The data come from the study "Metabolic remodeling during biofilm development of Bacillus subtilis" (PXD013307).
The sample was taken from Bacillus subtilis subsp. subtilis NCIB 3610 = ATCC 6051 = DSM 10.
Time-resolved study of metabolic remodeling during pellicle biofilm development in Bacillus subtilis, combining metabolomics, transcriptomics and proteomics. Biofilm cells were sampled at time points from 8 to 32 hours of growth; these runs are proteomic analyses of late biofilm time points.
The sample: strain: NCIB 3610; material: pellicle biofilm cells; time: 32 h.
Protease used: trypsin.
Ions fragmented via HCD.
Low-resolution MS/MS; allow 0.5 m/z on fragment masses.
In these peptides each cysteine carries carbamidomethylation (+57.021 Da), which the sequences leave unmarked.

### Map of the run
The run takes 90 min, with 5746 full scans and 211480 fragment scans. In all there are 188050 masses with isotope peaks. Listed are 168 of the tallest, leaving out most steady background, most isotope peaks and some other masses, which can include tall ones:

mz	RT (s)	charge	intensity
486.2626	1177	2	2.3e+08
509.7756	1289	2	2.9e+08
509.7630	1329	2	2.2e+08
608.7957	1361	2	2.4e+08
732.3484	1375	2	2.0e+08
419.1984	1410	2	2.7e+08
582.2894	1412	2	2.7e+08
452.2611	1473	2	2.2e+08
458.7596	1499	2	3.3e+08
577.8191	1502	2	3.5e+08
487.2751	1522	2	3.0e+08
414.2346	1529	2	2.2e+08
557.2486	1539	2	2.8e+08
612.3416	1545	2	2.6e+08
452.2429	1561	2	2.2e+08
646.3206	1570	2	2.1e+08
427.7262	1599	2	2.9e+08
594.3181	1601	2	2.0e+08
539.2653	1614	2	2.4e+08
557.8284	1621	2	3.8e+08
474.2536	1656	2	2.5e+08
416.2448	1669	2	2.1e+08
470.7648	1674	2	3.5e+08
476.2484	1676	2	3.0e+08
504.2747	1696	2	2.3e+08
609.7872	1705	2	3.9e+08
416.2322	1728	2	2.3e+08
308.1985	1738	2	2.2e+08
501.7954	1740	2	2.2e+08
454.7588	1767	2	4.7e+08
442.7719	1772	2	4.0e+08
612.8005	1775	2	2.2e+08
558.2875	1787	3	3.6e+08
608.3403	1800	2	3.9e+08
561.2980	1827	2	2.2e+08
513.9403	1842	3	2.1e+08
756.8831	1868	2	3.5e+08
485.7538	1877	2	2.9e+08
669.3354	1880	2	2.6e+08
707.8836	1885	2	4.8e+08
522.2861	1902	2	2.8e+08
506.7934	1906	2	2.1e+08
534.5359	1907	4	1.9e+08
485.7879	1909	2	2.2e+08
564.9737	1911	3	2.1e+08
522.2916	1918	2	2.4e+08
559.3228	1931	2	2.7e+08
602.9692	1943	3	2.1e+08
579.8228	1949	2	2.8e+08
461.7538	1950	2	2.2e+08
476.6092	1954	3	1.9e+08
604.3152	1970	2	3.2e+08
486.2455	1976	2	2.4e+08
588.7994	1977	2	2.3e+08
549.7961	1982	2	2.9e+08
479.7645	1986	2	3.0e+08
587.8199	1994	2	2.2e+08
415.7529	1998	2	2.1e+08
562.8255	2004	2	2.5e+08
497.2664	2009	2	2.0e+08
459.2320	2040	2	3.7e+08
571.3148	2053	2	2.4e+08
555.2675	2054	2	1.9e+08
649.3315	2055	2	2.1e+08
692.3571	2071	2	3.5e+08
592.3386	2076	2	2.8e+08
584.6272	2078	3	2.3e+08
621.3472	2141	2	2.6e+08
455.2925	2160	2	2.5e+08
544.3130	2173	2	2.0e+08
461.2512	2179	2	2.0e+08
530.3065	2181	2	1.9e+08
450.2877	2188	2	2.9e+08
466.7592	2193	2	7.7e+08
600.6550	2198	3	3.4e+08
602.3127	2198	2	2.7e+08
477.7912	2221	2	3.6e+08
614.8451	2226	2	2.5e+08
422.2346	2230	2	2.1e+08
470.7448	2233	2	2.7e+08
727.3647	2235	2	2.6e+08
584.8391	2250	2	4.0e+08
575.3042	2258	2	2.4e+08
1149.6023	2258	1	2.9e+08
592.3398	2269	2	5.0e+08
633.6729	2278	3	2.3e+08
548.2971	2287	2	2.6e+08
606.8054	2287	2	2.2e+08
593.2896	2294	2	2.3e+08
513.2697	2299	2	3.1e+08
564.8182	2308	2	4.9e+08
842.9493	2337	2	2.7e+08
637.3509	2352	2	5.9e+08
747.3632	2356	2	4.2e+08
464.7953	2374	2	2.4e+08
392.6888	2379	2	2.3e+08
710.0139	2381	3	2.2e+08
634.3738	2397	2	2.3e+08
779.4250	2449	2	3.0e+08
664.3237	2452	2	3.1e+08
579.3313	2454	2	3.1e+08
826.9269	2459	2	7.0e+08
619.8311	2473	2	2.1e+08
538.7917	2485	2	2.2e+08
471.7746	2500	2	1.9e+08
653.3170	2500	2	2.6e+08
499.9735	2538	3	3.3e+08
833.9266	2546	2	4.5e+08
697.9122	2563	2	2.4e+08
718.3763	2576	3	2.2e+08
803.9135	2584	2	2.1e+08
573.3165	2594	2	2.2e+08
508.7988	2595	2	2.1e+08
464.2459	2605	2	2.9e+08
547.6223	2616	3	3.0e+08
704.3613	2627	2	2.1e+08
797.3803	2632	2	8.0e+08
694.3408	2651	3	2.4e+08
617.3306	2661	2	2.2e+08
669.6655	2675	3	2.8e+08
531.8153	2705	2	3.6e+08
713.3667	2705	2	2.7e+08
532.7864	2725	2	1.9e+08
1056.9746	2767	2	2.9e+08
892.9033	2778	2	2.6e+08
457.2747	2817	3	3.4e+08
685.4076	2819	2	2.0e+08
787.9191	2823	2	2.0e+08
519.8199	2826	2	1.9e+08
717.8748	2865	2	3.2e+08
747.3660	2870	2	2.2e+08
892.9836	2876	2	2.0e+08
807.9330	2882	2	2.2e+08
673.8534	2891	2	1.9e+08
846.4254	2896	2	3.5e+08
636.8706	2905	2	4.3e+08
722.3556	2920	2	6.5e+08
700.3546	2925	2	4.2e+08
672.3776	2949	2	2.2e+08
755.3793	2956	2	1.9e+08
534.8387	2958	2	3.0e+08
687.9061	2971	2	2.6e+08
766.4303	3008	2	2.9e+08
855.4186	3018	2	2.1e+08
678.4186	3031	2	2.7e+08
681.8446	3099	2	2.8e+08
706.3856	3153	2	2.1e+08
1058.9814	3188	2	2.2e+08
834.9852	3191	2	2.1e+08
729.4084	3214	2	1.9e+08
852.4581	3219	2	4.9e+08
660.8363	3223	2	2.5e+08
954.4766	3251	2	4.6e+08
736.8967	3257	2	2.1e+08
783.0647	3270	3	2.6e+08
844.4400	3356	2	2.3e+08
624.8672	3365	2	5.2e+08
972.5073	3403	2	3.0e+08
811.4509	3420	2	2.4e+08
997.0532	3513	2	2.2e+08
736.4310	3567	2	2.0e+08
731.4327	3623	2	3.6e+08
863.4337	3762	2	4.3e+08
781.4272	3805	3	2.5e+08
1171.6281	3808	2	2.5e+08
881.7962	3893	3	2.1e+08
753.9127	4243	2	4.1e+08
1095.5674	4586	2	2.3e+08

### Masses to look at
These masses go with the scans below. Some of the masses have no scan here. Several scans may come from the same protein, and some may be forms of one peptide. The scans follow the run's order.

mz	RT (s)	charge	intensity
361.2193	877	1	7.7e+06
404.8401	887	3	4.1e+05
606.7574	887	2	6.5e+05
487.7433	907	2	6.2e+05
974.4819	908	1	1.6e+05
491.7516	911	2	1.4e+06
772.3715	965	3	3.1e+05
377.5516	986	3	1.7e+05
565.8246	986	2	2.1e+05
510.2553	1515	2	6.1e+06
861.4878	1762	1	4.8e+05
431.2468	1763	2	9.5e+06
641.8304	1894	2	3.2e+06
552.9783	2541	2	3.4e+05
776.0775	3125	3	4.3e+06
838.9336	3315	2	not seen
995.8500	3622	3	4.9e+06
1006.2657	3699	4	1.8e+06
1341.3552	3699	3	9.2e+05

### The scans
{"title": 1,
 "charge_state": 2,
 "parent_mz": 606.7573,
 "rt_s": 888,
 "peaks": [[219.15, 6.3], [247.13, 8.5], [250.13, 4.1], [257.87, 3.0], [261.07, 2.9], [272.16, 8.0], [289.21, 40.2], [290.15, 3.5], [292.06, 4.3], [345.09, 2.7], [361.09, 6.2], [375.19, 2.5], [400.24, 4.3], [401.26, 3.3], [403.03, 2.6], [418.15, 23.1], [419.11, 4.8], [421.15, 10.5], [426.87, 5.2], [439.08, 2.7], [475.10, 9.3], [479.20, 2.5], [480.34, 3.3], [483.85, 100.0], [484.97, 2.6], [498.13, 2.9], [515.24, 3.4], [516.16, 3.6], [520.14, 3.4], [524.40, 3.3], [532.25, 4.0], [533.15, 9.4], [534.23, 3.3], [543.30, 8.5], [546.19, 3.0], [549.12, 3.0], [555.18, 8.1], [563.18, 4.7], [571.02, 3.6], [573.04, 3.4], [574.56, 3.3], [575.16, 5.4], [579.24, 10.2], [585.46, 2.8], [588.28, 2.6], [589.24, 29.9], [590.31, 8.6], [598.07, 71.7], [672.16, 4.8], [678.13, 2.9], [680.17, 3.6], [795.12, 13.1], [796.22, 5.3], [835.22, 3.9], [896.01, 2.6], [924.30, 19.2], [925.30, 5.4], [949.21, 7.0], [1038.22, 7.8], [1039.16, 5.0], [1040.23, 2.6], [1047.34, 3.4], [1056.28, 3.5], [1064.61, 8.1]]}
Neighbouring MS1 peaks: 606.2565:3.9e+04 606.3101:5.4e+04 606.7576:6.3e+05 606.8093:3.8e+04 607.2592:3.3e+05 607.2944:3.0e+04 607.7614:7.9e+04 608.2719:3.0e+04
Possible peptides:
#1 MDNYRDENR - 99%
Source protein: Serine protease Do-like HtrA (htrA, O34358)
Assignments: 483.85 = y7²⁺, 598.07 = precursor-H2O²⁺, 289.21 = y2, 418.15 = y3, 924.30 = b7, 795.12 = b6, 533.15 = y4, 247.13 = b2, 272.16 = y2-NH3, 1038.22 = b8, 219.15 = a2, 361.09 = b3, 925.30 = b7+i, 796.22 = b6+i, 1039.16 = b8+i, 419.11 = y3+i, 400.24 = y3-H2O, 516.16 = y4-NH3, 680.17 = b5, 515.24 = y4-H2O, 534.23 = y4+i

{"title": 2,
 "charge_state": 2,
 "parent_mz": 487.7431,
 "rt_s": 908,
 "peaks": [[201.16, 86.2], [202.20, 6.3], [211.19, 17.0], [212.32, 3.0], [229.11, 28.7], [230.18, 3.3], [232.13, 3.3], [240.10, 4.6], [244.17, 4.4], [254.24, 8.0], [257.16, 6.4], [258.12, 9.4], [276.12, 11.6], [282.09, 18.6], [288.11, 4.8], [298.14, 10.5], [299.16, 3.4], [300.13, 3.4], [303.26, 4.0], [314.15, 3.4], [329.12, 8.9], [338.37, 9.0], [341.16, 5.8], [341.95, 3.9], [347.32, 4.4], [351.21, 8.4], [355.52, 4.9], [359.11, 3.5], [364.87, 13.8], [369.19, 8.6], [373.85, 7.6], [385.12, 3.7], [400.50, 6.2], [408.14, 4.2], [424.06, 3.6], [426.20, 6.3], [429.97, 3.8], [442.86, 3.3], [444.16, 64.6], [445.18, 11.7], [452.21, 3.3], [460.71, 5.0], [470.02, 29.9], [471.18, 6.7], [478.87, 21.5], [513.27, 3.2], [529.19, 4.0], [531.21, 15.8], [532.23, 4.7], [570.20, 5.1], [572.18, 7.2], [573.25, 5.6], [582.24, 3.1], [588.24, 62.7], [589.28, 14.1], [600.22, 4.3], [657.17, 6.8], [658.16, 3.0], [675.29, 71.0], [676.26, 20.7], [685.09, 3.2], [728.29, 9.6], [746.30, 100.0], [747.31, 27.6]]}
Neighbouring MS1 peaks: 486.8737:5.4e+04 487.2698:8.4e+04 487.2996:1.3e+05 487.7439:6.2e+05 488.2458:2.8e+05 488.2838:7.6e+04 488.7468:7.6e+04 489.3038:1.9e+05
Possible peptides:
#1 EVASGSPAEK - 99%
Source protein: Serine protease Do-like HtrA (htrA, O34358)
Assignments: 746.30 = y8, 201.16 = a2, 675.29 = y7, 444.16 = y4 or b5, 588.24 = y6, 229.11 = b2, 747.31 = y8+i, 478.87 = precursor-H2O²⁺, 676.26 = y7+i, 282.09 = b3-H2O, 211.19 = b2-H2O, 531.21 = y5 or b6, 589.28 = y6+i, 276.12 = y2, 728.29 = y8-H2O, 258.12 = y2-H2O, 338.37 = y7²⁺, 329.12 = y3-H2O or y7-H2O²⁺, 369.19 = b4-H2O, 570.20 = y6-H2O, 600.22 = a7, 359.11 = a4, 300.13 = b3

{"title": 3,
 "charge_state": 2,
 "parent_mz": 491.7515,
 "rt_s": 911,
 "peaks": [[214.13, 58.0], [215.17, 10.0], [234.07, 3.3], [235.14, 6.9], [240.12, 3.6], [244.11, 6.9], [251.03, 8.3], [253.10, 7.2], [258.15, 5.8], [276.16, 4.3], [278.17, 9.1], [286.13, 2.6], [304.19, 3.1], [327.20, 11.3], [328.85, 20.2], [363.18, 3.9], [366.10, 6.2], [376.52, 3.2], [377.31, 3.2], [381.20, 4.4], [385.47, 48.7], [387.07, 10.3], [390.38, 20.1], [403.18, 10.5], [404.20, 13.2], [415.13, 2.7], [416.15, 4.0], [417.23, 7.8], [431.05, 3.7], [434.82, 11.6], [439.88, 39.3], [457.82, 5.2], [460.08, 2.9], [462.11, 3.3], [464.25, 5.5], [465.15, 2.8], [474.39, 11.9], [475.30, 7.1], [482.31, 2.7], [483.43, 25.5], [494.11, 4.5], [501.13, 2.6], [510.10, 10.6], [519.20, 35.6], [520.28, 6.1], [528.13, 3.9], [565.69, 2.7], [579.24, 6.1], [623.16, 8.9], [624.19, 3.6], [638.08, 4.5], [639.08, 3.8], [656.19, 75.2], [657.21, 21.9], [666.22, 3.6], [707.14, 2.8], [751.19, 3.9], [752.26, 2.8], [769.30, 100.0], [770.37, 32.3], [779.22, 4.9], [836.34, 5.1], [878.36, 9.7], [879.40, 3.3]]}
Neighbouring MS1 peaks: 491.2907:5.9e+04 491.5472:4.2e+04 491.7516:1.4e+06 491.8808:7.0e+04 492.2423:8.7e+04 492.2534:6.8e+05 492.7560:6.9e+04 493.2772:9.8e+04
Possible peptides:
#1 NVIHDQEK - 99%
Source protein: Serine protease Do-like HtrA (htrA, O34358)
Assignments: 769.30 = y6, 656.19 = y5, 214.13 = b2, 385.47 = y6²⁺, 519.20 = y4, 770.37 = y6+i, 657.21 = y5+i, 328.85 = y5²⁺, 404.20 = y3, 434.82 = y7²⁺, 327.20 = b3, 387.07 = y3-NH3, 520.28 = y4+i, 579.24 = b5, 258.15 = y2-H2O, 464.25 = b4, 836.34 = b7, 276.16 = y2, 501.13 = y4-H2O

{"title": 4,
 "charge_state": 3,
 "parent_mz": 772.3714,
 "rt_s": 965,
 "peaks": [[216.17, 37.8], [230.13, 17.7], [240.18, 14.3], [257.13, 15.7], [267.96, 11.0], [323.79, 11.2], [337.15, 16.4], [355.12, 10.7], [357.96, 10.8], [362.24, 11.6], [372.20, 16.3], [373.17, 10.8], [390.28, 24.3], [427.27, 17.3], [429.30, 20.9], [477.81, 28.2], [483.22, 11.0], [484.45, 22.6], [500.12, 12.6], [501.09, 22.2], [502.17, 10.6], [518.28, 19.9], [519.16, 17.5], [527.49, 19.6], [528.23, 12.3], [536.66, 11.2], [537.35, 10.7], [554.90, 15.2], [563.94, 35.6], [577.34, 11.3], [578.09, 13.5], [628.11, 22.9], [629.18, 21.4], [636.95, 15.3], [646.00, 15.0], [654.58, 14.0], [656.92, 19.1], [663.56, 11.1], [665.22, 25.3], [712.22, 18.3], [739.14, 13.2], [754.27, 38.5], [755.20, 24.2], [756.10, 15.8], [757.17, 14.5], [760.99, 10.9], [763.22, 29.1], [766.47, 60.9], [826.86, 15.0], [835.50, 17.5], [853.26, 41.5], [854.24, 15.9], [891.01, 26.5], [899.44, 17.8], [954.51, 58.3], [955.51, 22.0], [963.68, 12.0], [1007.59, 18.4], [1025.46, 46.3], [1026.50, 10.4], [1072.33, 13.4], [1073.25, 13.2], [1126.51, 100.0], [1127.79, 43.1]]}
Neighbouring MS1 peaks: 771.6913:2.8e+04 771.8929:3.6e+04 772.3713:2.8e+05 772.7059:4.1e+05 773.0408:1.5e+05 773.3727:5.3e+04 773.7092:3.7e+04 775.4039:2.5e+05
Possible peptides:
#1 QSSSQQQTQSVTATSTSSESKK - 99%
Source protein: Serine protease Do-like HtrA (htrA, O34358)
Assignments: 1126.51 = y11, 766.47 = y7, 954.51 = y9, 1025.46 = y10, 853.26 = y8, 216.17 = b2, 563.94 = y11²⁺, 477.81 = y9²⁺, 665.22 = y6, 390.28 = b4, 955.51 = y9+i, 518.28 = b5, 656.92 = y13²⁺, 899.44 = y17²⁺, 835.50 = y16²⁺ or y8-H2O, 427.27 = y8²⁺, 372.20 = b4-H2O, 854.24 = y8+i, 257.13 = y2-H2O, 646.00 = b12²⁺, 963.68 = y18²⁺, 362.24 = y3, 1026.50 = y10+i

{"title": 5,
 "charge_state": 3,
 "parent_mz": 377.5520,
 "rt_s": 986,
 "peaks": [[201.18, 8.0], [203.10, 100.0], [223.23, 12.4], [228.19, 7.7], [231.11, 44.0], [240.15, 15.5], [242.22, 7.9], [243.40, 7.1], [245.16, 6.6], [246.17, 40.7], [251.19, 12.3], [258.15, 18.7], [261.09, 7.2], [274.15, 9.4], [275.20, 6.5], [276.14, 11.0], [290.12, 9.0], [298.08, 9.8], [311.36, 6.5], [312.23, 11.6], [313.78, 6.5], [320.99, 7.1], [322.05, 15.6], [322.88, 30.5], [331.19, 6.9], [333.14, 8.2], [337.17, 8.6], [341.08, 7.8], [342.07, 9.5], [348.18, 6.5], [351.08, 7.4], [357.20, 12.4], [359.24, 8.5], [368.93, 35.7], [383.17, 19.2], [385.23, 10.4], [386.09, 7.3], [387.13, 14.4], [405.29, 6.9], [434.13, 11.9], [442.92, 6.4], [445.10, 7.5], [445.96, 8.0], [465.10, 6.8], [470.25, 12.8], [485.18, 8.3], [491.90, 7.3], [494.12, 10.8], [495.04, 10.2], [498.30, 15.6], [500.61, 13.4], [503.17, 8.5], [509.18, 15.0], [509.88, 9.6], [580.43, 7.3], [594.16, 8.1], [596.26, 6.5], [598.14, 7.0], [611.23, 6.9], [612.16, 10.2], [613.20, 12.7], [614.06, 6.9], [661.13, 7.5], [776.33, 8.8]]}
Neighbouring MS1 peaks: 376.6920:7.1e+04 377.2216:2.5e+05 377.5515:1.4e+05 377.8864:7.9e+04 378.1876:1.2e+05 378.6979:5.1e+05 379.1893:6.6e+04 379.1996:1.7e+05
Possible peptides:
#1 IKLDQKEEK - 99%
Source protein: Serine protease Do-like HtrA (htrA, O34358)
Assignments: 203.10 = y3²⁺, 258.15 = y2-H2O or y4-H2O²⁺, 509.18 = y8²⁺, 387.13 = y3-H2O, 470.25 = b4, 276.14 = y2, 776.33 = y6, 337.17 = b3-H2O, 242.22 = b2, 405.29 = y3, 331.19 = y5²⁺

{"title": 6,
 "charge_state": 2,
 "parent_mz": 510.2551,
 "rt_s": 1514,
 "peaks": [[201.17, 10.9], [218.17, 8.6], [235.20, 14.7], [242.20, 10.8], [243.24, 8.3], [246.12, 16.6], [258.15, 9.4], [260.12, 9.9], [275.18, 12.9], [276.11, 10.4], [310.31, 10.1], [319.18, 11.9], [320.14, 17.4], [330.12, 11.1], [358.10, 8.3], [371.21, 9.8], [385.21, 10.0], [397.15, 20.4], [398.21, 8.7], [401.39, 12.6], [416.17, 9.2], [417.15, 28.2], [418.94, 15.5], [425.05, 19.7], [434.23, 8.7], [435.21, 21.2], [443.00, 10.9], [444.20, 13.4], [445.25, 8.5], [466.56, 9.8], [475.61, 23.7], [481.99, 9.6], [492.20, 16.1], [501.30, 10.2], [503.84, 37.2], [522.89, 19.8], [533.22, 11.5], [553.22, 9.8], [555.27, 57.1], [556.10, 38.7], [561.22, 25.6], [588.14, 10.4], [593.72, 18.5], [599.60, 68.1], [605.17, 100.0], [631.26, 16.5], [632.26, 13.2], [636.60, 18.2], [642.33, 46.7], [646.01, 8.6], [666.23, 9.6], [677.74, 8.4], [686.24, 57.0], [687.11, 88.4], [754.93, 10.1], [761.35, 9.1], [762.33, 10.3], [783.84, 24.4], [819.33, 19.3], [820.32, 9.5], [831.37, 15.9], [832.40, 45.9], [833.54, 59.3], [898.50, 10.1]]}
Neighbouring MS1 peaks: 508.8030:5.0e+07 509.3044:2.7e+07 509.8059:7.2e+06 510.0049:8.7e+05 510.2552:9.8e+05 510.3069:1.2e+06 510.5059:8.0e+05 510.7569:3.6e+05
Possible peptides:
#1 EIDTGSELR - 90%
Source protein: Serine protease Do-like HtrA (htrA, O34358)
Assignments: 417.15 = y3, 561.22 = y5, 330.12 = a3, 501.30 = precursor-H2O²⁺, 358.10 = b3

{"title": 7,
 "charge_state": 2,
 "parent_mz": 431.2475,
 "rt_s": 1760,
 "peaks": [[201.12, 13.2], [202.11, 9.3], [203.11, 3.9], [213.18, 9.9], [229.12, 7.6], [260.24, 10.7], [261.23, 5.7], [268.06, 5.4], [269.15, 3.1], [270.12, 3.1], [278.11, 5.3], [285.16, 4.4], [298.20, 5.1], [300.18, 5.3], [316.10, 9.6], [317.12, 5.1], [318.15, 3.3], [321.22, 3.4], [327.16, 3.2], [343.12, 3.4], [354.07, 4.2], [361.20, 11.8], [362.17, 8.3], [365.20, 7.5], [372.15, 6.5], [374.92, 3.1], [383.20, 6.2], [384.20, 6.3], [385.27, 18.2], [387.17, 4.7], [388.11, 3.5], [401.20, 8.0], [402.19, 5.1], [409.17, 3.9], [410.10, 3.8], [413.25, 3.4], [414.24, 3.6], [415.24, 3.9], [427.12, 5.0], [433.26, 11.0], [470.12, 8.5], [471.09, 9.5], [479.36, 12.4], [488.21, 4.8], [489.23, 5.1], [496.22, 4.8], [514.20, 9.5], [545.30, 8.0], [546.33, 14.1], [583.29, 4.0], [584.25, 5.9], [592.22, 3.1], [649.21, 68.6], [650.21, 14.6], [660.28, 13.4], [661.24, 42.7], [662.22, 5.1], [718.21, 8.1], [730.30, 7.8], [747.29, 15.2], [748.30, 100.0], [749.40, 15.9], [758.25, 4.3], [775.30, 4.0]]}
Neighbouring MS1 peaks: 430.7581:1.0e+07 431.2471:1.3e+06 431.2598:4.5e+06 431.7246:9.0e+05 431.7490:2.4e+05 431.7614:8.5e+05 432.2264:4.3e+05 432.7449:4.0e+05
Possible peptides:
#1 IVGINSMK - 90%
Source protein: Serine protease Do-like HtrA (htrA, O34358)
Assignments: 748.30 = y7, 649.21 = y6, 749.40 = y7+i, 650.21 = y6+i, 479.36 = y4 or b5-H2O, 260.24 = y2-H2O, 213.18 = b2, 730.30 = y7-H2O, 383.20 = b4, 584.25 = b6, 278.11 = y2, 592.22 = y5, 270.12 = b3

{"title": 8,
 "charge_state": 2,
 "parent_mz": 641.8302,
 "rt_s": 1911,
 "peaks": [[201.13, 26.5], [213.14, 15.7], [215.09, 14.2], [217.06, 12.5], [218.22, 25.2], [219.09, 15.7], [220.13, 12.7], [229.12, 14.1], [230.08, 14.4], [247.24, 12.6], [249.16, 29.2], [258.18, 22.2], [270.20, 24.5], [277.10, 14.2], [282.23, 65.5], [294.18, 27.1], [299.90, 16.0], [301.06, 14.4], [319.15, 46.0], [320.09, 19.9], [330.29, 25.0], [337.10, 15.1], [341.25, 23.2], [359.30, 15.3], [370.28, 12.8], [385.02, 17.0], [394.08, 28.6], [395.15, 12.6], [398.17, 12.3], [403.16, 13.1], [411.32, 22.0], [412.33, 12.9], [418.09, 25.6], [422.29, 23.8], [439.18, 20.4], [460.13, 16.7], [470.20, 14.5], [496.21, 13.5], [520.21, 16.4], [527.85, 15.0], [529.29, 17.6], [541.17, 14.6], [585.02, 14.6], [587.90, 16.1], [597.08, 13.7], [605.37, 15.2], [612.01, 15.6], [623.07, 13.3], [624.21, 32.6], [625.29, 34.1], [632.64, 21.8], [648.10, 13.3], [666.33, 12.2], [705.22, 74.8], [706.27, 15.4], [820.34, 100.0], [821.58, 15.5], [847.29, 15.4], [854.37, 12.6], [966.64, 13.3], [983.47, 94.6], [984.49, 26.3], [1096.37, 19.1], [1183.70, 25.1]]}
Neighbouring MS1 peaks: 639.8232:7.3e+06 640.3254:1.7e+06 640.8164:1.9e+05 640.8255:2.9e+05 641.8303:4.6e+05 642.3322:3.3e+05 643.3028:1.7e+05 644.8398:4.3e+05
Possible peptides:
#1 VSLYDGTEVTAK - 99%
Source protein: Serine protease Do-like HtrA (htrA, O34358)
Assignments: 820.34 = y8, 983.47 = y9, 705.22 = y7, 282.23 = b3-H2O, 319.15 = y3, 984.49 = y9+i, 418.09 = y4, 218.22 = y2, 1183.70 = y11, 632.64 = precursor-H2O²⁺, 1096.37 = y10, 529.29 = y5-H2O, 847.29 = b8-H2O, 706.27 = y7+i

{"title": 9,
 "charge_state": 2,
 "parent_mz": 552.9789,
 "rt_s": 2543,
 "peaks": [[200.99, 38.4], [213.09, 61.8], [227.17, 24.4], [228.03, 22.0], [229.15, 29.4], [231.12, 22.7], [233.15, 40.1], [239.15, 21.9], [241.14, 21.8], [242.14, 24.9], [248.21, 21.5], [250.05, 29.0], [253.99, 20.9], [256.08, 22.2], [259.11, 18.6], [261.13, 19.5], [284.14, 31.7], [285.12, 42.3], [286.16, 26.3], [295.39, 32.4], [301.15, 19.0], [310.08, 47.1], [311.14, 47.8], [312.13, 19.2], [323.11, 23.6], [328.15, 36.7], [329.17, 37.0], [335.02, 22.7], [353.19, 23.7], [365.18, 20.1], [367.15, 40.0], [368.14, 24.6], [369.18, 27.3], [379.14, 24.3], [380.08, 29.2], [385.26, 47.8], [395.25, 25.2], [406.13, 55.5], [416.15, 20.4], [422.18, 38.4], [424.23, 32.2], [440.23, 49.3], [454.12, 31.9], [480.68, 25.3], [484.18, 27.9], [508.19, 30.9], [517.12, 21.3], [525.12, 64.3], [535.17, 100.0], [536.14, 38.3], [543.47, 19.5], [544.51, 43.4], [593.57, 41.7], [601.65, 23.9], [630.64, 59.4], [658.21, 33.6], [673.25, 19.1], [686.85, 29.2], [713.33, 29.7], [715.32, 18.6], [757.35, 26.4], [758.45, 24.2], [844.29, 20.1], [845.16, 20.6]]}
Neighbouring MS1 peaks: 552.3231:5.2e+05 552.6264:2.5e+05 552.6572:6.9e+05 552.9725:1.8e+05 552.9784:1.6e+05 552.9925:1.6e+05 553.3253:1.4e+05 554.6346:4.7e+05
Possible peptides: no confident match

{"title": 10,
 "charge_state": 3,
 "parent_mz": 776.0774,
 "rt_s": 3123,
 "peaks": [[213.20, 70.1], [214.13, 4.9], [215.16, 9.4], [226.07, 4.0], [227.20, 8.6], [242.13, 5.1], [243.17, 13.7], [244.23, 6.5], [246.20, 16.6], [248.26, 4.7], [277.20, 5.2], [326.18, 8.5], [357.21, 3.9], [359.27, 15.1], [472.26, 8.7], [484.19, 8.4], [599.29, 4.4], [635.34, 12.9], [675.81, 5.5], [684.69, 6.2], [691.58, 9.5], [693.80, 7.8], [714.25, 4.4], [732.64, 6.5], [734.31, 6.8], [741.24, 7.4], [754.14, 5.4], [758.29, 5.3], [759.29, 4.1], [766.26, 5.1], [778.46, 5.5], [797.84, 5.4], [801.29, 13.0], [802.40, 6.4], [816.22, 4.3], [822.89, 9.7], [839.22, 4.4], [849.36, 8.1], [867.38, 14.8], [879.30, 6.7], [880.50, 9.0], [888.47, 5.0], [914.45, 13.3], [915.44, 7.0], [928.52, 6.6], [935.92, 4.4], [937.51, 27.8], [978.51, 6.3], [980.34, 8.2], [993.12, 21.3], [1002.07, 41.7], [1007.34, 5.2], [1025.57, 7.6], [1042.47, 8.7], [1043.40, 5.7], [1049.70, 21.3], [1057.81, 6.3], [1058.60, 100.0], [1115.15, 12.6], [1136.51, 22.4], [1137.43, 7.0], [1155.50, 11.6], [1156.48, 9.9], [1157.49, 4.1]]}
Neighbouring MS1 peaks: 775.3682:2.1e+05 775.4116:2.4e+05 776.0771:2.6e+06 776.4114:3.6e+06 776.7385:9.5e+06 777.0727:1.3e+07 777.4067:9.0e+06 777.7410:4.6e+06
Possible peptides:
#1 LVGSDSLTDLAVLQISDDHVTK - 99%
Source protein: Serine protease Do-like HtrA (htrA, O34358)
Assignments: 213.20 = b2, 914.45 = y8, 801.29 = y7, 1155.50 = y10, 1156.48 = y10+i, 1042.47 = y9, 472.26 = b5, 484.19 = y4, 915.44 = y8+i, 802.40 = y7+i, 1057.81 = y20²⁺, 1043.40 = y9+i, 242.13 = a3, 888.47 = b9, 248.26 = y2, 714.25 = y6, 599.29 = y5, 357.21 = b4

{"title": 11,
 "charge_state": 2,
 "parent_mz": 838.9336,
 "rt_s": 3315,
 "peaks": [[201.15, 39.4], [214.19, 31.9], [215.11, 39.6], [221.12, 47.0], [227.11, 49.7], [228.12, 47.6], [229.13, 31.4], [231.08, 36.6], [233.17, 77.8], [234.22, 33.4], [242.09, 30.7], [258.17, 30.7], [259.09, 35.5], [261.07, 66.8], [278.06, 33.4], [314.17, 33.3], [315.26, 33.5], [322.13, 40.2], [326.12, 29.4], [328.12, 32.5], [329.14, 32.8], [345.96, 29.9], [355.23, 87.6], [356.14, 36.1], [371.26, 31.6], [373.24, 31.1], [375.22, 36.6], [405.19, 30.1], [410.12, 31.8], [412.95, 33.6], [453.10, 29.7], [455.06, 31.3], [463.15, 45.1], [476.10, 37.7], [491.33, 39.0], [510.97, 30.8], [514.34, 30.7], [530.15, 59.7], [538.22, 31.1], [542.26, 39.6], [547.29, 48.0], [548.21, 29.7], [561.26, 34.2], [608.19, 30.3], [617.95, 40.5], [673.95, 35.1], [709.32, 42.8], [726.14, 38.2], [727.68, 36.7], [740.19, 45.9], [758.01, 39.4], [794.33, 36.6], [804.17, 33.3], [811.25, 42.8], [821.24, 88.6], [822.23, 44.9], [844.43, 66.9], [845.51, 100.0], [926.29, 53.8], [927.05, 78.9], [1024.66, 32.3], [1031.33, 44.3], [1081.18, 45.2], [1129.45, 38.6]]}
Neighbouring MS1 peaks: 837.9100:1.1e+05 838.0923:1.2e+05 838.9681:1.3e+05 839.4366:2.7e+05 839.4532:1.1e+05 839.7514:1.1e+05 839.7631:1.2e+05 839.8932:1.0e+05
Possible peptides: no peptide assigned

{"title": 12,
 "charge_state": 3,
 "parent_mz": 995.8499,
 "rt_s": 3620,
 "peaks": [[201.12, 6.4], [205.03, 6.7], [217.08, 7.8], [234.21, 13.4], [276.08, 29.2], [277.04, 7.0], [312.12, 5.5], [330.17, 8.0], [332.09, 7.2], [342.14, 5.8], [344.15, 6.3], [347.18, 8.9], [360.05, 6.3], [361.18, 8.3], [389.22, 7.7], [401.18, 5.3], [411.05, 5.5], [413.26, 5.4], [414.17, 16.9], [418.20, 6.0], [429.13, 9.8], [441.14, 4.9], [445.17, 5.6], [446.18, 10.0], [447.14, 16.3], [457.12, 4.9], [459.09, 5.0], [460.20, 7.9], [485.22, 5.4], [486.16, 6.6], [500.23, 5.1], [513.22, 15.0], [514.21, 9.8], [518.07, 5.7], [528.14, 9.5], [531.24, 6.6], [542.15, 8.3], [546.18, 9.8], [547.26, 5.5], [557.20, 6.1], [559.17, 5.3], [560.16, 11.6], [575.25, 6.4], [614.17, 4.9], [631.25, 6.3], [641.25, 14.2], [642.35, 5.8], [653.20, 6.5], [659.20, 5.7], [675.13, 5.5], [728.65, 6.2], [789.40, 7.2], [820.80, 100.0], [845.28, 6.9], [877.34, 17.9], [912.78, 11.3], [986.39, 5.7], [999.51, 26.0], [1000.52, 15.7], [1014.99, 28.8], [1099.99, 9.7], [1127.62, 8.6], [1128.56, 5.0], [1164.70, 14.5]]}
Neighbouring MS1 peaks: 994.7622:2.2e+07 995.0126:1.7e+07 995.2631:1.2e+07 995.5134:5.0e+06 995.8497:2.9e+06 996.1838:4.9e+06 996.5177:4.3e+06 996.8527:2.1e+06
Possible peptides:
#1 ISEDDVEGIGFAIPSNDVKPIAEELLSK - 99%
Source protein: Serine protease Do-like HtrA (htrA, O34358)
Assignments: 820.80 = y15²⁺, 1014.99 = y19²⁺, 999.51 = y9, 877.34 = y16²⁺, 1000.52 = y9+i, 641.25 = b6-H2O, 234.21 = y2, 560.16 = b5, 912.78 = y17²⁺, 1099.99 = y21²⁺, 347.18 = y3, 1127.62 = y10, 542.15 = b5-H2O, 460.20 = y4, 217.08 = y2-NH3, 789.40 = y7, 845.28 = b8, 201.12 = b2, 631.25 = a6, 642.35 = b6-H2O+i, 659.20 = b6, 445.17 = b4, 312.12 = b3-H2O, 500.23 = y9²⁺, 1128.56 = y10+i

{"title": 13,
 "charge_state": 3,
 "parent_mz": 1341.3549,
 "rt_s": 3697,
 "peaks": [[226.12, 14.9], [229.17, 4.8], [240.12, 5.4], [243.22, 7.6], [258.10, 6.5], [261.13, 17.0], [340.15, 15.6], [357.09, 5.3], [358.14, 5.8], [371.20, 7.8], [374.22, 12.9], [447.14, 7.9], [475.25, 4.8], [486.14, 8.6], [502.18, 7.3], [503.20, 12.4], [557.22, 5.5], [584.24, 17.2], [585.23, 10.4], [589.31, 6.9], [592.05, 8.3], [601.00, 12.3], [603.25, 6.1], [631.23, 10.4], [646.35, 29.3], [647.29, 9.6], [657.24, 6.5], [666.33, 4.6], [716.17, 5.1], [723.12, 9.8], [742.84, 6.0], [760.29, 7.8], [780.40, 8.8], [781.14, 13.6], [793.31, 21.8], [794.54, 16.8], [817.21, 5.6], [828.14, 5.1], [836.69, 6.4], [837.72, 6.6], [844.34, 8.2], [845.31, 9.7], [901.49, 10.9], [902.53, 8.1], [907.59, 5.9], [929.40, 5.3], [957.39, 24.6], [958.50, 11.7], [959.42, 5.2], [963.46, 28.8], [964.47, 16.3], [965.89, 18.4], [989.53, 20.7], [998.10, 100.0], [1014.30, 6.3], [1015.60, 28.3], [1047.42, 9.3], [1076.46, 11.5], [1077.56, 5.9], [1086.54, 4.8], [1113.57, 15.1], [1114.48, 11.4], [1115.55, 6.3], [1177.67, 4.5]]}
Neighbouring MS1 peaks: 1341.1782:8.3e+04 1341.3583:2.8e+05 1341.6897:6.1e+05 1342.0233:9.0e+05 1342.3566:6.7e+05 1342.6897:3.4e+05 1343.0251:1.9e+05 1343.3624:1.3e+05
Possible peptides:
#1 GQIERPYIGVSMLDLEQVPQNYQEGTLGLFGSQLNK - 99%
Source protein: Serine protease Do-like HtrA (htrA, O34358)
Assignments: 646.35 = y6, 963.46 = y9, 957.39 = b8, 793.31 = y7, 965.89 = b17²⁺, 584.24 = b5, 261.13 = y2, 964.47 = y9+i, 1113.57 = b10, 374.22 = y3, 601.00 = b11²⁺, 958.50 = b8+i, 1076.46 = y10, 1114.48 = b10+i, 901.49 = b16²⁺, 723.12 = b13²⁺, 647.29 = y6+i, 1047.42 = y19²⁺, 780.40 = b14²⁺, 844.34 = b7, 502.18 = y4, 589.31 = y5, 1077.56 = y10+i, 557.22 = b10²⁺, 357.09 = y3-NH3, 666.33 = b12²⁺, 1177.67 = y11

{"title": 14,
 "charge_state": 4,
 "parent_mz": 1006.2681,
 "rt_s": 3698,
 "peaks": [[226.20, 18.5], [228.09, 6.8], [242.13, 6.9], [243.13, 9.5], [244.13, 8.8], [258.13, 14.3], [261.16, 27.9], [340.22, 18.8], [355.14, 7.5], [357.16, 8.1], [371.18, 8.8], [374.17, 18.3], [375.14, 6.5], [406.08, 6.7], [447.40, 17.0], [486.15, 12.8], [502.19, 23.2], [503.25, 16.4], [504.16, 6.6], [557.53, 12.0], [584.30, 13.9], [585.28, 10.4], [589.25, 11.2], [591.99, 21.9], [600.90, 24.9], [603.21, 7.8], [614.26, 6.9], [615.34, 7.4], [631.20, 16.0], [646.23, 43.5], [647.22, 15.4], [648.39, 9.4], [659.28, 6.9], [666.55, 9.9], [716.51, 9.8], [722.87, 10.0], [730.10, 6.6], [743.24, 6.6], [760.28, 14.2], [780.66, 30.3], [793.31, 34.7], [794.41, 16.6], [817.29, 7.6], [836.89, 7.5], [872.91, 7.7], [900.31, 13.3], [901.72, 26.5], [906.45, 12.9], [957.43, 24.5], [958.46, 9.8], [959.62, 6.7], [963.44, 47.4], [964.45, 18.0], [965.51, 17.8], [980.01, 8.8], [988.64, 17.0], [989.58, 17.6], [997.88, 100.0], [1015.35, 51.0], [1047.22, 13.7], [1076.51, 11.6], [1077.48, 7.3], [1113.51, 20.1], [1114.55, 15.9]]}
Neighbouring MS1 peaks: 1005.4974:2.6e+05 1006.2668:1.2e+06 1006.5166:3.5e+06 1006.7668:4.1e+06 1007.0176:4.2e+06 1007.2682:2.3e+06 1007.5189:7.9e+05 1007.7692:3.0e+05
The same neutral mass as scan 13, in a different charge state and at about the same time. Recurring here: scan 13's y3, y4, y5, y6, y7, y9, y10 and y19²⁺.
Possible peptides:
#1 GQIERPYIGVSMLDLEQVPQNYQEGTLGLFGSQLNK - 99%
Source protein: Serine protease Do-like HtrA (htrA, O34358)
Assignments: 997.88 = y18²⁺, 1015.35 = b18²⁺, 963.44 = y9, 646.23 = y6, 793.31 = y7, 780.66 = b14²⁺, 261.16 = y2, 600.90 = b11²⁺, 957.43 = b8, 502.19 = y4, 1113.51 = b10, 374.17 = y3, 964.45 = y9+i, 794.41 = y7+i, 1114.55 = b10+i, 647.22 = y6+i, 584.30 = b5, 1047.22 = y19²⁺, 906.45 = y8, 1076.51 = y10, 589.25 = y5, 722.87 = b13²⁺, 666.55 = b12²⁺, 958.46 = b8+i, 357.16 = y3-NH3, 836.89 = b15²⁺, 1077.48 = y10+i, 375.14 = y3+i

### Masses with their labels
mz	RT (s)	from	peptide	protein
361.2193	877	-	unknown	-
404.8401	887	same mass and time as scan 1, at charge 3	MDNYRDENR	htrA
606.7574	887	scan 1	MDNYRDENR	htrA
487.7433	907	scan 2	EVASGSPAEK	htrA
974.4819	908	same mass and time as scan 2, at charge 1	EVASGSPAEK	htrA
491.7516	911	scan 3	NVIHDQEK	htrA
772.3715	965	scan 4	QSSSQQQTQSVTATSTSSESKK	htrA
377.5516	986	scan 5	IKLDQKEEK	htrA
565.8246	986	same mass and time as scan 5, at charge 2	IKLDQKEEK	htrA
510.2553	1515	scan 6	EIDTGSELR	htrA
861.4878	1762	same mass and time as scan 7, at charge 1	IVGINSMK	htrA
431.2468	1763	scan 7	IVGINSMK	htrA
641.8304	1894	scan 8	VSLYDGTEVTAK	htrA
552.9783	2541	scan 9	unknown	-
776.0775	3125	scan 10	LVGSDSLTDLAVLQISDDHVTK	htrA
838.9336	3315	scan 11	unknown	-
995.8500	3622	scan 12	ISEDDVEGIGFAIPSNDVKPIAEELLSK	htrA
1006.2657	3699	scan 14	GQIERPYIGVSMLDLEQVPQNYQEGTLGLFGSQLNK	htrA
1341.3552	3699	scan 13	GQIERPYIGVSMLDLEQVPQNYQEGTLGLFGSQLNK	htrA

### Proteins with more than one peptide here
- Scans 1, 2, 3, 4, 5, 6, 7, 8, 10, 12, 13 and 14: 11 peptides of Serine protease Do-like HtrA (htrA, O34358). These scans cover residues 1-9, 33-40, 81-102, 189-222, 301-372, 378-387, 403-411 and 439-447 of its 449 residues.